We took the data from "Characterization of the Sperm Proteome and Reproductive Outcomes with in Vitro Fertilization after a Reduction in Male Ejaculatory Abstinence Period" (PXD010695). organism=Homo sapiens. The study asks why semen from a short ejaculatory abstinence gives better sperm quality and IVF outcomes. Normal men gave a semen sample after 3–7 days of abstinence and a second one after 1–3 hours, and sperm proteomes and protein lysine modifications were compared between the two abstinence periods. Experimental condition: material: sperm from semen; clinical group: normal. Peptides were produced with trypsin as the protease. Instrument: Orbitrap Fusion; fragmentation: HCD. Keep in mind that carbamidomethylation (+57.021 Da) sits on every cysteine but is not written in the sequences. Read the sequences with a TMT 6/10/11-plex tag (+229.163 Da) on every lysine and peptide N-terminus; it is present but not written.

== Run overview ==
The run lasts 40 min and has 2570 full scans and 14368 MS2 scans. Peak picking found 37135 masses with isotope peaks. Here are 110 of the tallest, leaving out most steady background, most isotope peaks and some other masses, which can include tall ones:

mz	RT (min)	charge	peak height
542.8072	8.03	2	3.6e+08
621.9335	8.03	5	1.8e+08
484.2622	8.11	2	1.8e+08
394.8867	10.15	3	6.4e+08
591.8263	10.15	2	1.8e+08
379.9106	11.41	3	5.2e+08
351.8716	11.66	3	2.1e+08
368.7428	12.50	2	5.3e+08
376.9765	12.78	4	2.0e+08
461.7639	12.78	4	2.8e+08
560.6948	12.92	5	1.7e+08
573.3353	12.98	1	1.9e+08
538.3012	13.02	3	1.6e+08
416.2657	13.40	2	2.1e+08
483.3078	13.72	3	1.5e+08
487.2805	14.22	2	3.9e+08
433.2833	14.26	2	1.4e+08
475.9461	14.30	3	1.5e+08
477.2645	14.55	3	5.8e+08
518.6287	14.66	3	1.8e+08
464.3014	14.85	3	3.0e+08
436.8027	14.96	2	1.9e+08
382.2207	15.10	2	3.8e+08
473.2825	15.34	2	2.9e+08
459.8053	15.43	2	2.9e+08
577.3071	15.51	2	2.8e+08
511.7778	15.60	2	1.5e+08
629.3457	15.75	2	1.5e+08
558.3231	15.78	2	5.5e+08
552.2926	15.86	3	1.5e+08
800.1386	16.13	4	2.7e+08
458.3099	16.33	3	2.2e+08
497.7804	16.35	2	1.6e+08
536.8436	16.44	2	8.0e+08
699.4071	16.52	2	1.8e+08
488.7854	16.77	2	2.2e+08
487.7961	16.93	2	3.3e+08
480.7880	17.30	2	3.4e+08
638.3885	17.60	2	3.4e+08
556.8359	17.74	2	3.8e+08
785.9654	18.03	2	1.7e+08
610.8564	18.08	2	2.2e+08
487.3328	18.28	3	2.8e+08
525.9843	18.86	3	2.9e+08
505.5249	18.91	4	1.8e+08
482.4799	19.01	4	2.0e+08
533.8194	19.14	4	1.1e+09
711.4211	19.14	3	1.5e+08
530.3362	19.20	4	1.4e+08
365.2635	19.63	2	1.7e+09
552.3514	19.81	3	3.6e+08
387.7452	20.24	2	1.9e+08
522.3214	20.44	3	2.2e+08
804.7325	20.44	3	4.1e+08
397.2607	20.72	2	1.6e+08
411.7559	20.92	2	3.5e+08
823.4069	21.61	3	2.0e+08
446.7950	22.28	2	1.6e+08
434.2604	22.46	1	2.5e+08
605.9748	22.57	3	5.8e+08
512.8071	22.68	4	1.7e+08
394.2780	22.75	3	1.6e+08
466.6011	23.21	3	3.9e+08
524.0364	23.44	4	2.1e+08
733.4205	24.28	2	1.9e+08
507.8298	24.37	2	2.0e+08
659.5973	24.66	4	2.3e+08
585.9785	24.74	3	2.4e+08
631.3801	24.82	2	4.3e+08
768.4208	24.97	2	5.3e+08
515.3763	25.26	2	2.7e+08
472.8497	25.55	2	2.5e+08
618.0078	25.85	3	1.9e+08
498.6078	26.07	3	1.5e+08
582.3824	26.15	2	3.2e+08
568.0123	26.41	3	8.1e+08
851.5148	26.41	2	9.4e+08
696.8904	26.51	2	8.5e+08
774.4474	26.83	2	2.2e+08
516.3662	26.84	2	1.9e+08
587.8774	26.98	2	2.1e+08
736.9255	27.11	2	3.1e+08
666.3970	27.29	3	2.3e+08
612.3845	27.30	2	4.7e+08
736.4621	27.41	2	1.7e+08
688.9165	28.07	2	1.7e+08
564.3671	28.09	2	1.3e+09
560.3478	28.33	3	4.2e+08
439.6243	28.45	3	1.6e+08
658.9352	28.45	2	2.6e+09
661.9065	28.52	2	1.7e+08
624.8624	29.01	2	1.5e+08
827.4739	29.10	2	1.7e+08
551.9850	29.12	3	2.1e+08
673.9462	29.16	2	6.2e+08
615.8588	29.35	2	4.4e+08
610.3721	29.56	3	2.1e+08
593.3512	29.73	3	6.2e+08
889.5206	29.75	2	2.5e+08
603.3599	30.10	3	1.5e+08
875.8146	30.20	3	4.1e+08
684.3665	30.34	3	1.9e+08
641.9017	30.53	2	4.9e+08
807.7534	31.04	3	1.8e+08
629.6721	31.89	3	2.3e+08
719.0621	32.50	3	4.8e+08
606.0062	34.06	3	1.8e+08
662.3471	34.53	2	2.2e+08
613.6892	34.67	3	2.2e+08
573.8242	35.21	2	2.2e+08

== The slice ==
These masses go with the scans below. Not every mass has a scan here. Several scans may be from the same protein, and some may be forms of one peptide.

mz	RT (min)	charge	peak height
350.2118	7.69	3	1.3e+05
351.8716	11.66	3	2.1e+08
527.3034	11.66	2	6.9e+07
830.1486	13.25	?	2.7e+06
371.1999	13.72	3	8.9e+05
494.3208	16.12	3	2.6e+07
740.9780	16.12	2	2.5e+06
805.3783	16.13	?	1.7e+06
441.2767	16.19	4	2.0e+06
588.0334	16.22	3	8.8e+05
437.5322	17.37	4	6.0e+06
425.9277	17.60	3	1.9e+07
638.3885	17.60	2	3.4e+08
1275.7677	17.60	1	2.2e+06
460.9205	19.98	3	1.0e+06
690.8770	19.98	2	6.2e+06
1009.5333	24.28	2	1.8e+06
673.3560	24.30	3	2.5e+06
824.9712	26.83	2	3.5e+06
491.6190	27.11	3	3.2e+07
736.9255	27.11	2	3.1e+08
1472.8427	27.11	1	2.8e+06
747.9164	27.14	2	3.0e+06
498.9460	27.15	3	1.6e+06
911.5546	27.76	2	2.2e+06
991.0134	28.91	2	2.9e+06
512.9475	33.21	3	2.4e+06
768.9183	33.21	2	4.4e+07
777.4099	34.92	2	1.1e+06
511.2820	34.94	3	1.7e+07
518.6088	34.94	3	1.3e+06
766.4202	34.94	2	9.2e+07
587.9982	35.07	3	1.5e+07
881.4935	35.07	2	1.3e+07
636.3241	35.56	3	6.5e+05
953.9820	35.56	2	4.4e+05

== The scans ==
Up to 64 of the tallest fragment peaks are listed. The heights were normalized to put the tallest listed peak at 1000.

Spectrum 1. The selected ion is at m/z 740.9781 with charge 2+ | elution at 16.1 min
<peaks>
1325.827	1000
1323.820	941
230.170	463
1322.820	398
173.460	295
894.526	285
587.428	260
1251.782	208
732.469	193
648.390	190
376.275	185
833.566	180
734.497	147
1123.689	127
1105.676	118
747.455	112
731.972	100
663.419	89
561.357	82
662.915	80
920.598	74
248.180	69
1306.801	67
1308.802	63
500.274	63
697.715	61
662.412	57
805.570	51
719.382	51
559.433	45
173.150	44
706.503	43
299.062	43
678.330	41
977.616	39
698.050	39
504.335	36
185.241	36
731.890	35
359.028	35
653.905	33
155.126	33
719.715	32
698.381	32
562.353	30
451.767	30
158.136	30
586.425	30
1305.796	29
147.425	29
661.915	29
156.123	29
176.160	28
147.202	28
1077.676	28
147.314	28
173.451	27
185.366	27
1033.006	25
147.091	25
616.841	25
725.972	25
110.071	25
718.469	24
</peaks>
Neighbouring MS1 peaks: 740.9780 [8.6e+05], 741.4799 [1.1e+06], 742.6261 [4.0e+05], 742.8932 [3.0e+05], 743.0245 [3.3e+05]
Ions assigned: 230.17 intact tag; 376.28 y1; 504.34 y2; 559.43 a1; 561.36 y3; 587.43 b1; 648.39 y4; 706.50 a2; 731.97 parent-18^2; 732.47 parent-17^2; 734.50 b2; 747.46 y5; 805.57 a3; 833.57 b3; 894.53 y6; 920.60 b4; 977.62 b5; 1077.68 a6; 1105.68 b6
Top candidate: KFVSGQK
Confidence in the match: 99%
Source protein: Cytochrome b-c1 complex subunit 2, mitochondrial (UQCRC2, P22695)

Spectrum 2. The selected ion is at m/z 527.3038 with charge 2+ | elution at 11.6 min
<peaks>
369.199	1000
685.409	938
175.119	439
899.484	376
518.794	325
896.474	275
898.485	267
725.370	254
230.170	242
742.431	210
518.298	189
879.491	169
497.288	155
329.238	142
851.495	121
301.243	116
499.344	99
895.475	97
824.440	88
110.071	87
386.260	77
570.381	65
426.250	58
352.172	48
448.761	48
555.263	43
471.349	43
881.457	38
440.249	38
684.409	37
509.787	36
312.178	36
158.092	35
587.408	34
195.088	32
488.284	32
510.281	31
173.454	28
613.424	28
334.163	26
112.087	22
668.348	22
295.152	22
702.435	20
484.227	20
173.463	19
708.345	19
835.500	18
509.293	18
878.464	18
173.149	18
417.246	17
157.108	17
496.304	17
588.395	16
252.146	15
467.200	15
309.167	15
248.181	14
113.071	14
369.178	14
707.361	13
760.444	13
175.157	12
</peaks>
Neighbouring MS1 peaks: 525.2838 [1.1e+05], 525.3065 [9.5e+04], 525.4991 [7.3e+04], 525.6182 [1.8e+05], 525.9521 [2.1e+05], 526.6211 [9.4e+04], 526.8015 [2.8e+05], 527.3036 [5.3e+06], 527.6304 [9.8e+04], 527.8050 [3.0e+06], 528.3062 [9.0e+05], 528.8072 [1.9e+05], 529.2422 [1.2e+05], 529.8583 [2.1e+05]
Ions assigned: 110.07 immonium H; 112.09 immonium R-17; 157.11 y1-18; 158.09 y1-17; 175.12 y1; 195.09 int(GH); 230.17 intact tag; 295.15 y2-17; 301.24 a1; 312.18 y2; 329.24 b1; 352.17 y3-17; 369.20 y3; 386.26 b2; 440.25 b7^2; 467.20 y4-17; 471.35 a3; 484.23 y4; 499.34 b3; 518.30 parent-18^2; 518.79 parent-17^2; 555.26 y5; 570.38 b4; 668.35 y6; 685.41 b5; 707.36 y7-18; 708.35 y7-17; 725.37 y7; 742.43 b6; 851.50 a7; 879.49 b7
Top candidate: VGIADGHR
Confidence in the match: 99%
Source protein: ATP-dependent 6-phosphofructokinase, platelet type (PFKP, Q01813)

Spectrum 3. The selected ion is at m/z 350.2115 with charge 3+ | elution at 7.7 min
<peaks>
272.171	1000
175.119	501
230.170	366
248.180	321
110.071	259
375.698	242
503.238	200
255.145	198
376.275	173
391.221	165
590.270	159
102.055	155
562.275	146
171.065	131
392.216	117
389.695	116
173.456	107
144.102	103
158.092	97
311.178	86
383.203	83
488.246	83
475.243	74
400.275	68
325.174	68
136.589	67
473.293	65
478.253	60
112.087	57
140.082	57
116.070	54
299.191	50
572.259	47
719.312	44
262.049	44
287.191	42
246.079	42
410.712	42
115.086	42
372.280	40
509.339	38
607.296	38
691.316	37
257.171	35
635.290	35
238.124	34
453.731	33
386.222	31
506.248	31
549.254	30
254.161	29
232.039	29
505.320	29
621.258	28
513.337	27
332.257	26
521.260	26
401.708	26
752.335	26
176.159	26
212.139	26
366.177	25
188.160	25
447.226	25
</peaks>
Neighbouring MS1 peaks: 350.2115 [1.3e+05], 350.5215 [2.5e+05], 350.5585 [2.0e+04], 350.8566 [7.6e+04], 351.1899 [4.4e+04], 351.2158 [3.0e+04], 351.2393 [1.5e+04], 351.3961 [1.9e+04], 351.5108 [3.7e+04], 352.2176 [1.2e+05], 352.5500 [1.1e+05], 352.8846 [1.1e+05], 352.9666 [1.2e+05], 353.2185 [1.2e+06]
Ions assigned: no assignments
Top candidate: no peptide assigned

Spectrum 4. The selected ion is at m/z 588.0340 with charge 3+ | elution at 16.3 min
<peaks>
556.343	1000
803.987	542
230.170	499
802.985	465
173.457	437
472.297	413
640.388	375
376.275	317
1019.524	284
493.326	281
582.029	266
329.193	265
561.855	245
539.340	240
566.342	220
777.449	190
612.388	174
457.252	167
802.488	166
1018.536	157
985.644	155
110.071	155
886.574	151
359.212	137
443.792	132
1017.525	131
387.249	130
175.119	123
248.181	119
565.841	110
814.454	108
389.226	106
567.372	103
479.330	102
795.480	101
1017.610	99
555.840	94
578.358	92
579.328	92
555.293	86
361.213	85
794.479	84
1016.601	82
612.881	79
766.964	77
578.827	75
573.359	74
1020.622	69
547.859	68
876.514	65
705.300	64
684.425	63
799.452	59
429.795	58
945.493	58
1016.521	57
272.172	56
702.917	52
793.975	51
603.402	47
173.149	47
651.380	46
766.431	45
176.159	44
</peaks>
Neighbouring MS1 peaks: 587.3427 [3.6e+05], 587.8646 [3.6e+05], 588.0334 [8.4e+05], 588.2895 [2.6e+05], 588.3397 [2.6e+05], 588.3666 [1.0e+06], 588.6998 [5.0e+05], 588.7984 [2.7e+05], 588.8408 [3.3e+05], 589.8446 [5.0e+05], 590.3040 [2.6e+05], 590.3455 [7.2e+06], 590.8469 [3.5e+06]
Ions assigned: 110.07 immonium H; 230.17 intact tag; 376.28 y1; 387.25 b3^2; 389.23 y4^2; 443.79 b4^2; 493.33 b5^2; 539.34 y2; 561.86 b6^2; 582.03 parent-18^3; 640.39 y3; 777.45 y4; 876.51 y5; 886.57 b4; 985.64 b5
Top candidate: GKELVHTYK
Confidence in the match: 99%
Source protein: phospholipase A2 inhibitor and Ly6/PLAUR domain-containing protein (PINLYP, A6NC86)

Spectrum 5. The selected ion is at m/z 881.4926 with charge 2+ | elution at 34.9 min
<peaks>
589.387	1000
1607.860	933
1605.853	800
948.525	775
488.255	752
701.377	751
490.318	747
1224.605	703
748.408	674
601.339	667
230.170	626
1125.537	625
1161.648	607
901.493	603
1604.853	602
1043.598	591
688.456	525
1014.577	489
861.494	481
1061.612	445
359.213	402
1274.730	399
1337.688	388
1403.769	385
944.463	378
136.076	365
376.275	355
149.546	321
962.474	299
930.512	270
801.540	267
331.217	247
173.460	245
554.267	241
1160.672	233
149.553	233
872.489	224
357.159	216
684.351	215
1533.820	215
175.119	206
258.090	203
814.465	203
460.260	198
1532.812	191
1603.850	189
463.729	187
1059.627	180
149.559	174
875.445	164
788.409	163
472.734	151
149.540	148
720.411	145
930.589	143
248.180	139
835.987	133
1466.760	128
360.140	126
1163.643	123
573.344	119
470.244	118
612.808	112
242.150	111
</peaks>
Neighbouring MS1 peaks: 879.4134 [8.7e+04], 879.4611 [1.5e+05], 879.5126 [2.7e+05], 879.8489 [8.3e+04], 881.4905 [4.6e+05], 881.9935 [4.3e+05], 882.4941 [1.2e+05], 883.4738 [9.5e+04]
Ions assigned: 175.12 y1; 230.17 intact tag; 258.09 int(PC); 331.22 a1; 357.16 int(PCV); 359.21 b1; 460.26 a2; 470.24 b2-18; 488.26 b2; 573.34 a3; 601.34 b3; 684.35 y6-17; 701.38 y6; 720.41 a4; 748.41 b4; 814.47 y7; 861.49 b5; 872.49 parent-18^2; 901.49 y8; 930.51 b6-18; 948.53 b6; 1014.58 y9; 1043.60 b7-18; 1061.61 b7; 1161.65 y10; 1274.73 y11; 1403.77 y12
Top candidate: EELFLSIPCVLGR
Confidence in the match: 99%
Source protein: L-lactate dehydrogenase C chain (LDHC, P07864)

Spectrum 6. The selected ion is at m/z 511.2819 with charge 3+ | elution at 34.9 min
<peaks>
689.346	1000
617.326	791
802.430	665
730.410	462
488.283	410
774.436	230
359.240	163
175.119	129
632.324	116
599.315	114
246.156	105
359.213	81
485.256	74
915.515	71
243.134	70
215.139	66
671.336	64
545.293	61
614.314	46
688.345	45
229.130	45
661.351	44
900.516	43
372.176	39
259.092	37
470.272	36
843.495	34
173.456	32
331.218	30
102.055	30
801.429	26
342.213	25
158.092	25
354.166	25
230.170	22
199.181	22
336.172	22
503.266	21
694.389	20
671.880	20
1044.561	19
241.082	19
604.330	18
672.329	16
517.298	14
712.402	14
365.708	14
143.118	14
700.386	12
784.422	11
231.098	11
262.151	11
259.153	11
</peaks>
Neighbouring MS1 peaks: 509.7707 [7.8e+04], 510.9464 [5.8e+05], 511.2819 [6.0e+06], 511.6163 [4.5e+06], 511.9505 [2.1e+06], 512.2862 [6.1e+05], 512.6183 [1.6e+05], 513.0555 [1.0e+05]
Ions assigned: 102.06 immonium E; 158.09 y1-17; 175.12 y1; 215.14 int(LE-28); 229.13 y2-17; 230.17 intact tag; 231.10 int(EE-28); 241.08 int(EE-18); 243.13 int(LE); 246.16 y2; 259.09 int(EE); 331.22 a1; 342.21 y3-17; 354.17 int(LEE-18); 359.21 b1; 359.24 y3; 365.71 y6^2; 372.18 int(LEE); 470.27 y4-18; 488.28 y4; 517.30 a2; 545.29 b2; 599.32 y5-18; 604.33 a3; 614.31 b3-18; 617.33 y5; 632.32 b3; 661.35 a4; 671.34 b4-18; 689.35 b4; 712.40 y6-18; 730.41 y6; 774.44 a5; 784.42 b5-18; 802.43 b5; 843.50 y7; 900.52 y8; 915.52 b6; 1044.56 b7
Top candidate: EWSGLLEELAR
Confidence in the match: 99%
Source protein: ATP-dependent 6-phosphofructokinase, platelet type (PFKP, Q01813)

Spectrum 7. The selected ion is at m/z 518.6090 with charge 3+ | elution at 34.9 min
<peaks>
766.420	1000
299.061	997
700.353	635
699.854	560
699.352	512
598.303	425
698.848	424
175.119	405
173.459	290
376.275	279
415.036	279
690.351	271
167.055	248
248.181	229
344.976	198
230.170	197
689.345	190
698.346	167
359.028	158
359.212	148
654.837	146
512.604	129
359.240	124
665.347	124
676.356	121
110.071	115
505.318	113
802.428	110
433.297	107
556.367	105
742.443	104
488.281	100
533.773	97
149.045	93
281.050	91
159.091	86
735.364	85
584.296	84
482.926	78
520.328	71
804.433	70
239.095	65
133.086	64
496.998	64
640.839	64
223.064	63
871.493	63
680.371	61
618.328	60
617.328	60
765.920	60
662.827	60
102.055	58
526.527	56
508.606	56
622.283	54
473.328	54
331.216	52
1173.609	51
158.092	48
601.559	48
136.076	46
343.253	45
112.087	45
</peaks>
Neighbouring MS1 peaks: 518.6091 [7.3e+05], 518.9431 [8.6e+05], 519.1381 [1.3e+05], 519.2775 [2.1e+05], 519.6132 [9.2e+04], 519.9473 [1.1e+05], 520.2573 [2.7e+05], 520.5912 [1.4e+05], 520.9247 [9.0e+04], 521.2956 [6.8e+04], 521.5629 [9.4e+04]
Relative to scan 6, this peptide measures about 21.98 Da heavier. The peaks in common include scan 6's b1, b4, b5, y1, y3 and y4.
Ions assigned: 102.06 immonium E; 112.09 immonium R-17; 158.09 y1-17; 159.09 immonium W; 175.12 y1; 230.17 intact tag; 331.22 a1; 359.21 b1; 359.24 y3; 488.28 y4; 512.60 parent-18^3; 598.30 y10^2; 622.28 y5-17; 689.35 b4; 735.36 y6-17; 802.43 b5
Top candidate: EWSGLLEELAR plus a sodium ion in place of a proton (+21.982 Da), site not determined
Confidence in the match: 90%
Source protein: ATP-dependent 6-phosphofructokinase, platelet type (PFKP, Q01813)

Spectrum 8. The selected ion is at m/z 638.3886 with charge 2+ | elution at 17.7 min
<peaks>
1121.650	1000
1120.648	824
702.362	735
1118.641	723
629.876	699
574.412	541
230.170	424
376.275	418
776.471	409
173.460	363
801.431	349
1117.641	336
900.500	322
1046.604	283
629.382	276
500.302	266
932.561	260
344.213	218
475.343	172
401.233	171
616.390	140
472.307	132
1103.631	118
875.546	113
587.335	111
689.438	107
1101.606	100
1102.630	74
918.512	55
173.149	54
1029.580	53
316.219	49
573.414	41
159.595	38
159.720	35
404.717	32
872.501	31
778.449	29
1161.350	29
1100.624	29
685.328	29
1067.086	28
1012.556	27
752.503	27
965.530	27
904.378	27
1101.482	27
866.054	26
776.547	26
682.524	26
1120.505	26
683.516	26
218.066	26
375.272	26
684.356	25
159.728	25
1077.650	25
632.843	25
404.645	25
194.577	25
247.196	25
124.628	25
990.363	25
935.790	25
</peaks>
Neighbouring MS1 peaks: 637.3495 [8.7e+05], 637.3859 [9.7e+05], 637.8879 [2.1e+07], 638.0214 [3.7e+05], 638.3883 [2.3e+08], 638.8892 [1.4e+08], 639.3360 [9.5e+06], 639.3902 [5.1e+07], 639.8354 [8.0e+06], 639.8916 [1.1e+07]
Ions assigned: 230.17 intact tag; 316.22 a1; 344.21 b1; 376.28 y1; 401.23 b2; 472.31 a3; 475.34 y2; 500.30 b3; 574.41 y3; 587.34 b4; 629.38 parent-18^2; 629.88 parent-17^2; 684.36 b5-18; 685.33 b5-17; 689.44 y4; 702.36 b5; 776.47 y5; 801.43 b6; 872.50 a7; 875.55 y6; 900.50 b7; 932.56 y7
Top candidate: NGVSDVVK
Confidence in the match: 99%
Source protein: L-lactate dehydrogenase C chain (LDHC, P07864)

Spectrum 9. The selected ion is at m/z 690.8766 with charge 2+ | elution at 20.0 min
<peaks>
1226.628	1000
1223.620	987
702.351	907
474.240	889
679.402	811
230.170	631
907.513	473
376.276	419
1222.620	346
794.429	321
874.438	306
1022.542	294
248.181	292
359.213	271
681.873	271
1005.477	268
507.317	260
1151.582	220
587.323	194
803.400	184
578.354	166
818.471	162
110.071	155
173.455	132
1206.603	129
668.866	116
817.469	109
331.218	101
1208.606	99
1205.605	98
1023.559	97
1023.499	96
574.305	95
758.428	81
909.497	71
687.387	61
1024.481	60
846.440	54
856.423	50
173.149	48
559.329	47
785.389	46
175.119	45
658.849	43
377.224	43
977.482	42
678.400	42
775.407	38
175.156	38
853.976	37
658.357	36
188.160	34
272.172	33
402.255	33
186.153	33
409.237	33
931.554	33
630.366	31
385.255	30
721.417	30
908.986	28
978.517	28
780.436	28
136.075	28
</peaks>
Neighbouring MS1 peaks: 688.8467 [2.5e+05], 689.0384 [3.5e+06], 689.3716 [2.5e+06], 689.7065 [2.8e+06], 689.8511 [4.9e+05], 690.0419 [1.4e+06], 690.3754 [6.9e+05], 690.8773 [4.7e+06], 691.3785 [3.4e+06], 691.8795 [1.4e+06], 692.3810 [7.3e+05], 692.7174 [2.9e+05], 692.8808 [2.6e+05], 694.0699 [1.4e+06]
Ions assigned: 230.17 intact tag; 331.22 a1; 359.21 b1; 376.28 y1; 474.24 b2; 507.32 y2; 559.33 a3; 578.35 y3; 587.32 b3; 679.40 y4; 681.87 parent-18^2; 702.35 b4; 775.41 a5; 785.39 b5-18; 794.43 y5; 803.40 b5; 846.44 a6; 856.42 b6-18; 874.44 b6; 907.51 y6; 977.48 a7; 1005.48 b7; 1022.54 y7
Top candidate: EDIDTAMK
Confidence in the match: 99%
Source protein: Hydroxyacyl-coenzyme A dehydrogenase, mitochondrial (HADH, Q16836)

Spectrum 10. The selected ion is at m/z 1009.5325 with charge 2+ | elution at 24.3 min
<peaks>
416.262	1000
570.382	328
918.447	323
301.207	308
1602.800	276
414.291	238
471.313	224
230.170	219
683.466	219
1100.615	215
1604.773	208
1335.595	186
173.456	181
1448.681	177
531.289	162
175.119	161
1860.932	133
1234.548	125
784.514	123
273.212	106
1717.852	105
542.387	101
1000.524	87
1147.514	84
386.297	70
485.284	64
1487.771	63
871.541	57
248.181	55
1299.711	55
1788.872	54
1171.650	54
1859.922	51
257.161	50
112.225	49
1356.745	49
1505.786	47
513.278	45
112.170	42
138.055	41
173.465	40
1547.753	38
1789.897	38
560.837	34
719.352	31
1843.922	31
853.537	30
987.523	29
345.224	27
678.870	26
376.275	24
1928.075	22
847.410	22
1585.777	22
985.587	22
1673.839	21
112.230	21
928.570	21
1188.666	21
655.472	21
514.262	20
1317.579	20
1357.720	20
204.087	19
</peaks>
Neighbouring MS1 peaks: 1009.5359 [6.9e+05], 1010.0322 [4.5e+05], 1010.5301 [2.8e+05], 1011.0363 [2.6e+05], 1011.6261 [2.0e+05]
Ions assigned: 175.12 y1; 230.17 intact tag; 257.16 y2-17; 273.21 a1; 301.21 b1; 345.22 y3; 386.30 a2; 414.29 b2; 416.26 y4; 471.31 b3; 514.26 y5-17; 531.29 y5; 542.39 a4; 570.38 b4; 655.47 a5; 683.47 b5; 719.35 y7; 784.51 b6; 847.41 y8; 853.54 b7-18; 871.54 b7; 918.45 y9; 928.57 b8; 985.59 b9; 1000.52 parent-18^2; 1100.62 b10; 1147.51 y12; 1171.65 b11; 1234.55 y13; 1299.71 b12; 1317.58 y14-18; 1335.60 y14; 1448.68 y15; 1487.77 b14; 1547.75 y16; 1585.78 b15-17; 1602.80 b15; 1604.77 y17; 1673.84 b16; 1717.85 y18
Top candidate: AIGVLTSGGDAQGMN[Deamidated]AAVR
Confidence in the match: 99%
Source protein: ATP-dependent 6-phosphofructokinase, platelet type (PFKP, Q01813) (or a close relative)

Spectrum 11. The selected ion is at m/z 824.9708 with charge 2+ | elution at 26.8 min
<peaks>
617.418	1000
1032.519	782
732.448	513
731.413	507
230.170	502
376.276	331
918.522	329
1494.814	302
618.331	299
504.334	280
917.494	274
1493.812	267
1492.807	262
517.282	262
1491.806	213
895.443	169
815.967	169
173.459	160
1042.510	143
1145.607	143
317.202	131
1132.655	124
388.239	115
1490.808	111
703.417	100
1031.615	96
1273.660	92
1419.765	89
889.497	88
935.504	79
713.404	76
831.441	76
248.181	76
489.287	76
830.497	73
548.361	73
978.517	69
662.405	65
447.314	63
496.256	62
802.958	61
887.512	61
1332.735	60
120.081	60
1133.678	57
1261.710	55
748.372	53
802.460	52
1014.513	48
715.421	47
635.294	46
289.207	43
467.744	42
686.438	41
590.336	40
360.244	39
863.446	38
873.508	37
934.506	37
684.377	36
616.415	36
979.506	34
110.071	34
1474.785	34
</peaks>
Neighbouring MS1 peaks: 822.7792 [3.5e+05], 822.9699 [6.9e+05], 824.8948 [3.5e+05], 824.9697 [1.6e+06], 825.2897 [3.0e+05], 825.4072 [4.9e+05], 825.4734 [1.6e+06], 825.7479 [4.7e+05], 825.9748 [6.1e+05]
Ions assigned: 230.17 intact tag; 289.21 a1; 317.20 b1; 360.24 a2; 376.28 y1; 388.24 b2; 489.29 a3; 504.33 y2; 517.28 b3; 590.34 a4; 617.42 y3; 618.33 b4; 703.42 a5; 713.40 b5-18; 715.42 y4-17; 731.41 b5; 732.45 y4; 815.97 parent-18^2; 889.50 a6; 917.49 b6; 918.52 y5; 1014.51 b7-18; 1031.62 y6; 1032.52 b7; 1132.66 y7; 1145.61 b8; 1273.66 b9; 1332.74 y9
Top candidate: SAETLWN[Deamidated]IQK
Confidence in the match: 99%
Source protein: L-lactate dehydrogenase C chain (LDHC, P07864)

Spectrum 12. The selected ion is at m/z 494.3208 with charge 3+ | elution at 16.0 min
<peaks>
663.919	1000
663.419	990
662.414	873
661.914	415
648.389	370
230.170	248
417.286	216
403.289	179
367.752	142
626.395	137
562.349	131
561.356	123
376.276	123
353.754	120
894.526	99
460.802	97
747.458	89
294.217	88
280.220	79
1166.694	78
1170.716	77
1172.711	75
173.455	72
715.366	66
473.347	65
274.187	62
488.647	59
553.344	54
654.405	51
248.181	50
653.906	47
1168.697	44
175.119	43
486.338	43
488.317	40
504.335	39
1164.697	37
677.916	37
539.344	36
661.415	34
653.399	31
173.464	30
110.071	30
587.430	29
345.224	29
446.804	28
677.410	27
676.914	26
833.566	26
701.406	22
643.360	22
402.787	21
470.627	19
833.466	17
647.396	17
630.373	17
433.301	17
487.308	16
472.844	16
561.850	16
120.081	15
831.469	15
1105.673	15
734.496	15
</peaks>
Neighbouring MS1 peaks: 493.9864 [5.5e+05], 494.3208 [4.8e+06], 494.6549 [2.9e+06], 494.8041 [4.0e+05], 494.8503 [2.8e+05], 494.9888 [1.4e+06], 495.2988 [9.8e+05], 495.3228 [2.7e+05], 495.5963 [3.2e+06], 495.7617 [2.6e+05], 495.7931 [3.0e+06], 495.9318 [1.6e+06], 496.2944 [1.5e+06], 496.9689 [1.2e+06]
Same neutral mass as scan 1, at another charge and at about the same time. The peaks in common include that scan's b3, b6, y1, y2, y3, y4, y5 and y6.
Ions assigned: 120.08 immonium F; 230.17 intact tag; 294.22 b1^2; 367.75 b2^2; 376.28 y1; 417.29 b3^2; 460.80 b4^2; 487.31 y2-17; 488.32 parent-18^3; 488.65 parent-17^3; 504.34 y2; 553.34 b6^2; 561.36 y3; 587.43 b1; 630.37 y4-18; 648.39 y4; 734.50 b2; 747.46 y5; 833.57 b3; 894.53 y6; 1105.67 b6
Top candidate: KFVSGQK
Confidence in the match: 99%
Source protein: Cytochrome b-c1 complex subunit 2, mitochondrial (UQCRC2, P22695)

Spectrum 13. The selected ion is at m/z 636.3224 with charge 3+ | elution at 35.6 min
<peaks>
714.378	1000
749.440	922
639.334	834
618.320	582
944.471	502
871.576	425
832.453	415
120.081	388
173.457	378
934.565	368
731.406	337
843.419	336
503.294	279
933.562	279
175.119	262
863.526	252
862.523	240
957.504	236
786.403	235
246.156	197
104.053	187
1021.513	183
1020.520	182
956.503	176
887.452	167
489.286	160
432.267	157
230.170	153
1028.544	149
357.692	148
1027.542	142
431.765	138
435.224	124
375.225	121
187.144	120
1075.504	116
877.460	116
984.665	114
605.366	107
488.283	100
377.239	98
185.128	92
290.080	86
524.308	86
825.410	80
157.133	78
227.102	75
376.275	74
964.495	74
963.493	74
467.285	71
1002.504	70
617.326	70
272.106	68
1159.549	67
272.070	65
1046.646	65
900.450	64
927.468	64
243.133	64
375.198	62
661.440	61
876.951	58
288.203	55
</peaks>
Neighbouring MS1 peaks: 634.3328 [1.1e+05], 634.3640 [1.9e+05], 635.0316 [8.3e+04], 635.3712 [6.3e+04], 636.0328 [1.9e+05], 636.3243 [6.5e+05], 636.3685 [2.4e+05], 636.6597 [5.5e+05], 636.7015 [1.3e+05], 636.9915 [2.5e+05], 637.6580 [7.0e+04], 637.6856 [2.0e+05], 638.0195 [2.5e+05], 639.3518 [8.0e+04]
Ions assigned: 104.05 immonium M; 120.08 immonium F; 175.12 y1; 230.17 intact tag; 288.20 y2; 357.69 y6-17^2; 377.24 b1; 503.29 y4; 524.31 b2; 618.32 y5; 639.33 b3; 714.38 y6-17; 731.41 y6; 786.40 b4; 832.45 y7; 887.45 b5; 944.47 b6; 963.49 y8; 964.50 y8 13C; 1002.50 y9-18; 1020.52 y9; 1075.50 b7
Top candidate: FFDFTGMTLDQSLR
Confidence in the match: 99%
Source protein: PH and SEC7 domain-containing protein 3 (PSD3, Q9NYI0)

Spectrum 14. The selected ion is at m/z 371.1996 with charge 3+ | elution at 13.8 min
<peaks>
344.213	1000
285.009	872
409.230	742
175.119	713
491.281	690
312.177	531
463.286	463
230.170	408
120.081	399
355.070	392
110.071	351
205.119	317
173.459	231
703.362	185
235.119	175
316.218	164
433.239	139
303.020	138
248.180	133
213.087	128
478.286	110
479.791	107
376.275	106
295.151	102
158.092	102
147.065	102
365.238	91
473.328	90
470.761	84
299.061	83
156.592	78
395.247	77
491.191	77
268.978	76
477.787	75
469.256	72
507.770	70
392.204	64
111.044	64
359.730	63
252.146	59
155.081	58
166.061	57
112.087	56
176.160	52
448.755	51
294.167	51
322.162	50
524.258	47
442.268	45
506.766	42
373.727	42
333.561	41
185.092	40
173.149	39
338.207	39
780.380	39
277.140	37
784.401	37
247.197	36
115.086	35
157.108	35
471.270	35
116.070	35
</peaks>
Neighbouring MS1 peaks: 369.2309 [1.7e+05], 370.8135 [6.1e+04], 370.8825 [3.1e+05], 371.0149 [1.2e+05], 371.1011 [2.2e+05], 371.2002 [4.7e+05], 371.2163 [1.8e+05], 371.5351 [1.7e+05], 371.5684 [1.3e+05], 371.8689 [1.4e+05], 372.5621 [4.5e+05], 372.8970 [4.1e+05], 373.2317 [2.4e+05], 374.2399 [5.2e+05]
Ions assigned: 110.07 immonium H; 112.09 immonium R-17; 120.08 immonium F; 156.59 y2^2; 157.11 y1-18; 158.09 y1-17; 175.12 y1; 185.09 int(PD-28); 205.12 y3^2; 213.09 int(PD); 230.17 intact tag; 235.12 int(PH); 294.17 y2-18; 295.15 y2-17; 312.18 y2; 316.22 a1; 344.21 b1; 392.20 y3-17; 409.23 y3; 463.29 a2; 491.28 b2; 524.26 y4; 703.36 b4
Top candidate: NFPDPHR
Confidence in the match: 99%
Source protein: Tudor domain-containing protein 7 (TDRD7, Q8NHU6)

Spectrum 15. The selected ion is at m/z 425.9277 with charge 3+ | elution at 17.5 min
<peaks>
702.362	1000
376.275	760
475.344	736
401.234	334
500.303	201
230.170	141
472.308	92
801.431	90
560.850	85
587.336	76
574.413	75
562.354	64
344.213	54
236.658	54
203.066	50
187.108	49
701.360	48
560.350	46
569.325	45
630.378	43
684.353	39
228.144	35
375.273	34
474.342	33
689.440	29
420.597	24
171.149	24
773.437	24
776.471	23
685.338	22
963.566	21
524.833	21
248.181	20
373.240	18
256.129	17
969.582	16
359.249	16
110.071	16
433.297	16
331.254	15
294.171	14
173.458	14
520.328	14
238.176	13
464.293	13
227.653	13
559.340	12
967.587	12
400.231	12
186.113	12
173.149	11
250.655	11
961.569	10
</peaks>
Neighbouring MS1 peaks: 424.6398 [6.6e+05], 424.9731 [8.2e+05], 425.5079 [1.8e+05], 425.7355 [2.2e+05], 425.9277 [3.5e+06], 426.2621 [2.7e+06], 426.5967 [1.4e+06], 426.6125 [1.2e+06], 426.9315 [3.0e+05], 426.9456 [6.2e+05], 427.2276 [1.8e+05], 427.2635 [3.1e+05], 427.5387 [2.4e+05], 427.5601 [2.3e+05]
The same neutral mass as scan 8, at another charge and at about the same time. The peaks in common include that scan's b4, b5, b6, y1, y2, y3, y4 and y5.
Ions assigned: 187.11 int(VS); 203.07 int(SD); 230.17 intact tag; 238.18 y2^2; 344.21 b1; 359.25 y1-17; 373.24 a2; 376.28 y1; 401.23 b2; 472.31 a3; 475.34 y2; 500.30 b3; 559.34 a4; 569.33 b4-18; 574.41 y3; 587.34 b4; 684.35 b5-18; 685.34 b5-17; 689.44 y4; 702.36 b5; 773.44 a6; 776.47 y5; 801.43 b6
Top candidate: NGVSDVVK
Confidence in the match: 99%
Source protein: L-lactate dehydrogenase C chain (LDHC, P07864)

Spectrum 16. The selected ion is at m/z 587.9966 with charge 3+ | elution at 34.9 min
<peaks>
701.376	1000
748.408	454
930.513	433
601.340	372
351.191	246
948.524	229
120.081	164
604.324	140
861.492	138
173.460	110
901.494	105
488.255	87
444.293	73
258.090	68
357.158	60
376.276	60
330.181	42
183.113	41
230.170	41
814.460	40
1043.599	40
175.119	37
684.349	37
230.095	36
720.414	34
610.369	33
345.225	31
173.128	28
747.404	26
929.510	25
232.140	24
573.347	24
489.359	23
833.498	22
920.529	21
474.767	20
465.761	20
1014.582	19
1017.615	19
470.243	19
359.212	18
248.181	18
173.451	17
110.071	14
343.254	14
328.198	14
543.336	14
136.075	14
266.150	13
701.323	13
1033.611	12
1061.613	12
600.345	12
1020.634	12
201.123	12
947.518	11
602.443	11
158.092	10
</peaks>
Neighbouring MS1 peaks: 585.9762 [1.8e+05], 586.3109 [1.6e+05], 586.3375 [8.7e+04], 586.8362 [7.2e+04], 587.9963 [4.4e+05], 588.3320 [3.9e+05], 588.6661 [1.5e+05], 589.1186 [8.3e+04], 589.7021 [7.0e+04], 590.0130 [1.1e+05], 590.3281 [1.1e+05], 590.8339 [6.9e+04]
Same neutral mass as scan 5, at another charge and at about the same time. Shared peaks include scan 5's b5, b6, b7, y1, y6, y7, y8 and y9.
Ions assigned: 120.08 immonium F; 158.09 y1-17; 173.13 int(LS-28); 175.12 y1; 183.11 int(LS-18); 201.12 int(LS); 230.10 int(PC-28); 230.17 intact tag; 232.14 y2; 258.09 int(PC); 328.20 y3-17; 345.23 y3; 351.19 y6^2; 357.16 int(PCV); 359.21 b1; 444.29 y4; 470.24 b2-18; 488.26 b2; 573.35 a3; 601.34 b3; 604.32 y5; 684.35 y6-17; 701.38 y6; 720.41 a4; 748.41 b4; 814.46 y7; 833.50 a5; 861.49 b5; 901.49 y8; 920.53 a6; 930.51 b6-18; 948.52 b6; 1014.58 y9; 1033.61 a7; 1043.60 b7-18; 1061.61 b7
Top candidate: EELFLSIPCVLGR
Confidence in the match: 99%
Source protein: L-lactate dehydrogenase C chain (LDHC, P07864)

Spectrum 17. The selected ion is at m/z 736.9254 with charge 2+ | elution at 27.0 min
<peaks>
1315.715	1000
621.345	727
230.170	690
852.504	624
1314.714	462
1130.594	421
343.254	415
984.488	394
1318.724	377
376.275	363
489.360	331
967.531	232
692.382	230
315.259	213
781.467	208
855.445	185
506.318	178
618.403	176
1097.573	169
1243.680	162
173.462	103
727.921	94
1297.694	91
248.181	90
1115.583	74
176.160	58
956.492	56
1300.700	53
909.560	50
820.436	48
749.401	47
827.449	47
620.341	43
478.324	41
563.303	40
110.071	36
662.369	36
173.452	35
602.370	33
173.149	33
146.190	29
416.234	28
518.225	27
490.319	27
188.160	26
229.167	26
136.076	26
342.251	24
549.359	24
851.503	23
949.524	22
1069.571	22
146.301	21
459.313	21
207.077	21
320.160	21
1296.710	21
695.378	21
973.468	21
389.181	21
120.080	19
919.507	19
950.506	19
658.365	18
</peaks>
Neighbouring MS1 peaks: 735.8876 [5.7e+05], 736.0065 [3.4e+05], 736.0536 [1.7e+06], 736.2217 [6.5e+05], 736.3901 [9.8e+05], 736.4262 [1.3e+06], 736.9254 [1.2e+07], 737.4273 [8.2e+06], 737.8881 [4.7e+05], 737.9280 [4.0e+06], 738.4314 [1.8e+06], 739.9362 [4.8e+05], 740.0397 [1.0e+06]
Ions assigned: 136.08 immonium Y; 230.17 intact tag; 315.26 a1; 343.25 b1; 376.28 y1; 478.32 a2; 489.36 y2; 506.32 b2; 618.40 y3; 621.35 b3; 692.38 b4; 727.92 parent-18^2; 781.47 y4; 827.45 a5; 852.50 y5; 855.45 b5; 949.52 y6-18; 950.51 y6-17; 956.49 a6; 967.53 y6; 984.49 b6; 1069.57 a7; 1097.57 b7; 1130.59 y7
Top candidate: LYDAYELK
Confidence in the match: 99%
Source protein: Annexin A5 (ANXA5, P08758)

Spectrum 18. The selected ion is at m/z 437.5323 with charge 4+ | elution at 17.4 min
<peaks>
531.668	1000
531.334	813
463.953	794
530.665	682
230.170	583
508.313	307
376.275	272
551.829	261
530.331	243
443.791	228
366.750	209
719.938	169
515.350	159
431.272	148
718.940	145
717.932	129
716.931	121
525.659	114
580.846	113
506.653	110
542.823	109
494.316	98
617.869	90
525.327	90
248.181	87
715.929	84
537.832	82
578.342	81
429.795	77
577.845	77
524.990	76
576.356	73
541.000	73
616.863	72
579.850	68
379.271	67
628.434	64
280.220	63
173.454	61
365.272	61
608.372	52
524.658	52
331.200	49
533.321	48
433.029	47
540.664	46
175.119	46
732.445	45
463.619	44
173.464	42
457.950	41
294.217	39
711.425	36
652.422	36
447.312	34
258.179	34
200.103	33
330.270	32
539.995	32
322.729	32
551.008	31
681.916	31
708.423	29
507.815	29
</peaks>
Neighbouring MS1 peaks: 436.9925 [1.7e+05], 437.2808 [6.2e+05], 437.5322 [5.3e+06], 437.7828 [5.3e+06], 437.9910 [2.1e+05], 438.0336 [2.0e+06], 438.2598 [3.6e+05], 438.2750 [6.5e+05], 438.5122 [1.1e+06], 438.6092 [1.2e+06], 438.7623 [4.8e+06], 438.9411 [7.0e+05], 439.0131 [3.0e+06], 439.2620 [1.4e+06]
Ions assigned: 230.17 intact tag; 258.18 y2-17^2; 294.22 b1^2; 322.73 b2^2; 366.75 y4^2; 376.28 y1; 379.27 b3^2; 431.27 y5^2; 433.03 parent-18^4; 443.79 b4^2; 457.95 b8^3; 508.31 b5^2; 515.35 y2-17; 542.82 b6-18^2; 551.83 b6^2; 580.85 y8^2; 608.37 b7^2; 628.43 y3-17
Top candidate: KGIEESLRK
Confidence in the match: 99%
Source protein: Hydroxyacyl-coenzyme A dehydrogenase, mitochondrial (HADH, Q16836)

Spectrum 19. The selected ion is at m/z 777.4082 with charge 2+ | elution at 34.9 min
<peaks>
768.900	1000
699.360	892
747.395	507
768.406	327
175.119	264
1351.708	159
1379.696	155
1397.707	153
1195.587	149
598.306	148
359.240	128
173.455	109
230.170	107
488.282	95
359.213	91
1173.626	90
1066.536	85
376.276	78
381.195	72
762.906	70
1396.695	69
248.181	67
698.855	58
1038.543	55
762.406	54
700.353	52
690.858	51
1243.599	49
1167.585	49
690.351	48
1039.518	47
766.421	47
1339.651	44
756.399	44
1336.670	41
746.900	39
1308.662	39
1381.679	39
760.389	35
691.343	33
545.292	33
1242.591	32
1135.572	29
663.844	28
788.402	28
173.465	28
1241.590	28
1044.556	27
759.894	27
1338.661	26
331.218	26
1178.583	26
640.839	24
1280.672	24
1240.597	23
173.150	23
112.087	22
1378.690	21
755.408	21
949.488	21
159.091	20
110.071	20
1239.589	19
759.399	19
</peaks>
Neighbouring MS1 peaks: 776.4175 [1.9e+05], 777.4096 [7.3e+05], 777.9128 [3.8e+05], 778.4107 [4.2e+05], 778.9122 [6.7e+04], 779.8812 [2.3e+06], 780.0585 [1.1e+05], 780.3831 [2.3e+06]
Same neutral mass as scan 7, in a different charge state and at about the same time. The peaks in common include that scan's b1, y1, y3, y4 and y10^2.
Ions assigned: 112.09 immonium R-17; 159.09 immonium W; 175.12 y1; 230.17 intact tag; 331.22 a1; 359.21 b1; 359.24 y3; 488.28 y4; 545.29 b2; 598.31 y10^2; 768.41 parent-18^2; 768.90 parent-17^2; 1038.54 a7; 1066.54 b7; 1167.59 a8; 1178.58 y10-17; 1195.59 b8; 1280.67 a9; 1308.66 b9; 1351.71 a10; 1379.70 b10
Top candidate: EWSGLLEELAR, carrying a sodium ion in place of a proton (+21.982 Da) at an undetermined site
Confidence in the match: 90%
Source protein: ATP-dependent 6-phosphofructokinase, platelet type (PFKP, Q01813)

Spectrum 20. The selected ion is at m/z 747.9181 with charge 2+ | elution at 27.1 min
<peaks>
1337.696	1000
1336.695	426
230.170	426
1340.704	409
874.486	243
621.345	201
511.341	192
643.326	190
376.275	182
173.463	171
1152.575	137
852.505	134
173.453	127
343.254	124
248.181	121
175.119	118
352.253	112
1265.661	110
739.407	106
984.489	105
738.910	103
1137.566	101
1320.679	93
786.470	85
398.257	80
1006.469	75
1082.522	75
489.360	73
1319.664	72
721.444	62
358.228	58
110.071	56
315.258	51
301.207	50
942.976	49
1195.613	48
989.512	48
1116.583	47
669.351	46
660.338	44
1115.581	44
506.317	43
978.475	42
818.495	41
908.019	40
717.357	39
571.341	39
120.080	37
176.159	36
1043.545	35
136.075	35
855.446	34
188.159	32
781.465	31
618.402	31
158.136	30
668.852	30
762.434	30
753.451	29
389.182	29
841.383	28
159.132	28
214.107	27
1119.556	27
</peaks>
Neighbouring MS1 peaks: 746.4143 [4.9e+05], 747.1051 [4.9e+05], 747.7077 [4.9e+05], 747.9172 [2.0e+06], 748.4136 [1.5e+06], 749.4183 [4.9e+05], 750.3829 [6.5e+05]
Against scan 17, this peptide measures about 21.99 Da heavier. The peaks in common include scan 17's b1, b2, y1, y2, y3, y4 and y5. Shifted by that mass: scan 17's b3 to 643.33, b6 to 1006.47, b7 to 1119.56, y6 to 989.51, y7 to 1152.58.
Ions assigned: 136.08 immonium Y; 230.17 intact tag; 315.26 a1; 343.25 b1; 376.28 y1; 489.36 y2; 506.32 b2; 618.40 y3; 643.33 b3; 738.91 parent-18^2; 739.41 parent-17^2; 781.47 y4; 852.51 y5; 978.48 a6; 989.51 y6; 1006.47 b6; 1119.56 b7; 1152.58 y7
Top candidate: LYDAYELK + a sodium ion in place of a proton (+21.982 Da) (site open)
Confidence in the match: 90%
Source protein: Annexin A5 (ANXA5, P08758)

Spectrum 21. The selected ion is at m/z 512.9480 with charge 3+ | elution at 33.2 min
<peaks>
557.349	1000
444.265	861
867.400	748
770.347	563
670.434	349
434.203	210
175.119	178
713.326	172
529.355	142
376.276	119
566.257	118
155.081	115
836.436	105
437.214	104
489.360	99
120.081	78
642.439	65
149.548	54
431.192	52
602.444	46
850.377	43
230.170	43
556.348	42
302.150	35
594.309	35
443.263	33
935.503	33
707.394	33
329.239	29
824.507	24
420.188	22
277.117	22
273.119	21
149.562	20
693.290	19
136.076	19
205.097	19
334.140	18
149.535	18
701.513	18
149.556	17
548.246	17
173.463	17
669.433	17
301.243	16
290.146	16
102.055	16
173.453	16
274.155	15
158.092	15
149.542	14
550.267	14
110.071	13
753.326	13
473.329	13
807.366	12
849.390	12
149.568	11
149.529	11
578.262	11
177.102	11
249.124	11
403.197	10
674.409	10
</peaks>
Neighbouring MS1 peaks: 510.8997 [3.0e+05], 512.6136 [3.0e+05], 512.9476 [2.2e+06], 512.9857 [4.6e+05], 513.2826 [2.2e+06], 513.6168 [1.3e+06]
Ions assigned: 102.06 immonium E; 120.08 immonium F; 155.08 int(PG); 158.09 y1-17; 175.12 y1; 177.10 int(GF-28); 205.10 int(GF); 230.17 intact tag; 249.12 int(FE-28); 273.12 y2-17; 277.12 int(FE); 290.15 y2; 301.24 a1; 302.15 int(PGF); 329.24 b1; 334.14 int(GFE); 420.19 y3-17; 431.19 int(PGFE); 434.20 y7^2; 437.21 y3; 444.27 b2; 529.36 a3; 548.25 y4-18; 557.35 b3; 566.26 y4; 578.26 int(PGFEF); 642.44 a4; 670.43 b4; 693.29 int(PGFEFD); 713.33 y5; 753.33 y6-17; 770.35 y6; 824.51 b6; 849.39 y7-18; 850.38 y7-17; 867.40 y7
Top candidate: VDIIPGFEFDR
Confidence in the match: 99%
Source protein: Aminopeptidase B (RNPEP, Q9H4A4)
Further peaks fit a co-eluting peptide: NSYLEVLLK, 3+, precursor 512.99. Ions: 376.28 y1; 489.36 y2; 594.31 b3; 602.44 y3; 701.51 y4; 707.39 b4; 836.44 b5; 935.50 b6

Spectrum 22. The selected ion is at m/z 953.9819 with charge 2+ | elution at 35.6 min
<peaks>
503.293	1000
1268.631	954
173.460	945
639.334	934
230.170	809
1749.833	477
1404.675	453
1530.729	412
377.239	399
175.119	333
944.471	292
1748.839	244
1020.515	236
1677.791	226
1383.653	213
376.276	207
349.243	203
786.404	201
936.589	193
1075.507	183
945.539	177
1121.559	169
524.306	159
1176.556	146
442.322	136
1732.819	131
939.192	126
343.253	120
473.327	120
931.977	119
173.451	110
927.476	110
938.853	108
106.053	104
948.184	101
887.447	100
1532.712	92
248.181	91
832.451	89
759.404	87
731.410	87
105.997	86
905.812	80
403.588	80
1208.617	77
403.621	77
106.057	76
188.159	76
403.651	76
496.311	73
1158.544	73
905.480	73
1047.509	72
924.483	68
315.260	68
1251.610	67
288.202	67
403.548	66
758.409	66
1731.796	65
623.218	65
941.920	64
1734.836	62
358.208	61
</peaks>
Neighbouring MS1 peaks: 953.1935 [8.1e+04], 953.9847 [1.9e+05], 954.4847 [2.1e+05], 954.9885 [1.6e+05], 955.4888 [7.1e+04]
The same neutral mass as scan 13, in a different charge state and at about the same time. The peaks in common include scan 13's b6, b7, y1, y2, y4, y6, y7 and y9.
Ions assigned: 175.12 y1; 230.17 intact tag; 288.20 y2; 349.24 a1; 358.21 y3-17; 377.24 b1; 496.31 a2; 503.29 y4; 524.31 b2; 639.33 b3; 731.41 y6; 758.41 a4; 786.40 b4; 832.45 y7; 887.45 b5; 944.47 b6; 1020.52 y9; 1047.51 a7; 1075.51 b7; 1121.56 y10; 1158.54 b8-18; 1176.56 b8; 1251.61 y11-17; 1268.63 y11; 1383.65 y12; 1404.68 b10; 1530.73 y13; 1532.71 b11
Top candidate: FFDFTGMTLDQSLR
Confidence in the match: 99%
Source protein: PH and SEC7 domain-containing protein 3 (PSD3, Q9NYI0)

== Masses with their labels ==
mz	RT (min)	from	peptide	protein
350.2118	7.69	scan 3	unknown	-
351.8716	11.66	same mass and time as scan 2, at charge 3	VGIADGHR	PFKP
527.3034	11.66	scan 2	VGIADGHR	PFKP
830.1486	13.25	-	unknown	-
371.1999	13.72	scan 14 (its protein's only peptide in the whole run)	NFPDPHR	TDRD7 (rests on one peptide)
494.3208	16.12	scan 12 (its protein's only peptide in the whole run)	KFVSGQK	UQCRC2 (rests on one peptide)
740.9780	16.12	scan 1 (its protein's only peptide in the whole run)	KFVSGQK	UQCRC2 (rests on one peptide)
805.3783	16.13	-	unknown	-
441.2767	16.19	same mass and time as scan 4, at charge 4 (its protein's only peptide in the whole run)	GKELVHTYK	PINLYP (rests on one peptide)
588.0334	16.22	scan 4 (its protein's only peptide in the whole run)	GKELVHTYK	PINLYP (rests on one peptide)
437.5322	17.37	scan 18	KGIEESLRK	HADH
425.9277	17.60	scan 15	NGVSDVVK	LDHC
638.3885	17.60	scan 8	NGVSDVVK	LDHC
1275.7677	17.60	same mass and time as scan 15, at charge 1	NGVSDVVK	LDHC
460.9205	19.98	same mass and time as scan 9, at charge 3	EDIDTAMK	HADH
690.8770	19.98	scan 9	EDIDTAMK	HADH
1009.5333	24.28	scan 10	AIGVLTSGGDAQGMN[Deamidated]AAVR	PFKP (or a close relative)
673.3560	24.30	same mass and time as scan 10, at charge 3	AIGVLTSGGDAQGMN[Deamidated]AAVR	PFKP (or a close relative)
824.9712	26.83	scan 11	SAETLWN[Deamidated]IQK	LDHC
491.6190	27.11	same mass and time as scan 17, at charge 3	LYDAYELK	ANXA5
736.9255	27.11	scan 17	LYDAYELK	ANXA5
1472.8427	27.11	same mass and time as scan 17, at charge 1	LYDAYELK	ANXA5
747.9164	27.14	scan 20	LYDAYELK with a sodium ion in place of a proton (+21.982 Da) (unlocalised)	ANXA5
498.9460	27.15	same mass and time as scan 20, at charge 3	LYDAYELK with a sodium ion in place of a proton (+21.982 Da) (unlocalised)	ANXA5
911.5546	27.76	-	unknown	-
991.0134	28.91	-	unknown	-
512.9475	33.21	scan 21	VDIIPGFEFDR	RNPEP
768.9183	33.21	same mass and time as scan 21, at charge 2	VDIIPGFEFDR	RNPEP
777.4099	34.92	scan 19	EWSGLLEELAR, carrying a sodium ion in place of a proton (+21.982 Da) at an undetermined site	PFKP
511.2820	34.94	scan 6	EWSGLLEELAR	PFKP
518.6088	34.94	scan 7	EWSGLLEELAR plus a sodium ion in place of a proton (+21.982 Da), site not determined	PFKP
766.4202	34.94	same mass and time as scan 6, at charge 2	EWSGLLEELAR	PFKP
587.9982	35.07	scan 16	EELFLSIPCVLGR	LDHC
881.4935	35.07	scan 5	EELFLSIPCVLGR	LDHC
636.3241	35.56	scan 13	FFDFTGMTLDQSLR	PSD3
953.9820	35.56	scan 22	FFDFTGMTLDQSLR	PSD3

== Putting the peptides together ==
- Scans 2, 6, 7, 10 and 19: 3 peptides of ATP-dependent 6-phosphofructokinase, platelet type (PFKP, Q01813). These scans cover residues 26-44, 140-150 and 435-442 of its 784 residues. 1 of the peptides could also come from a close relative.
- Scans 5, 8, 11, 15 and 16: 3 peptides of L-lactate dehydrogenase C chain (LDHC, P07864). These scans cover residues 285-305 and 319-328 of its 332 residues.
- Scans 9 and 18: 2 peptides of Hydroxyacyl-coenzyme A dehydrogenase, mitochondrial (HADH, Q16836). These scans cover residues 68-76 and 242-249 of its 314 residues.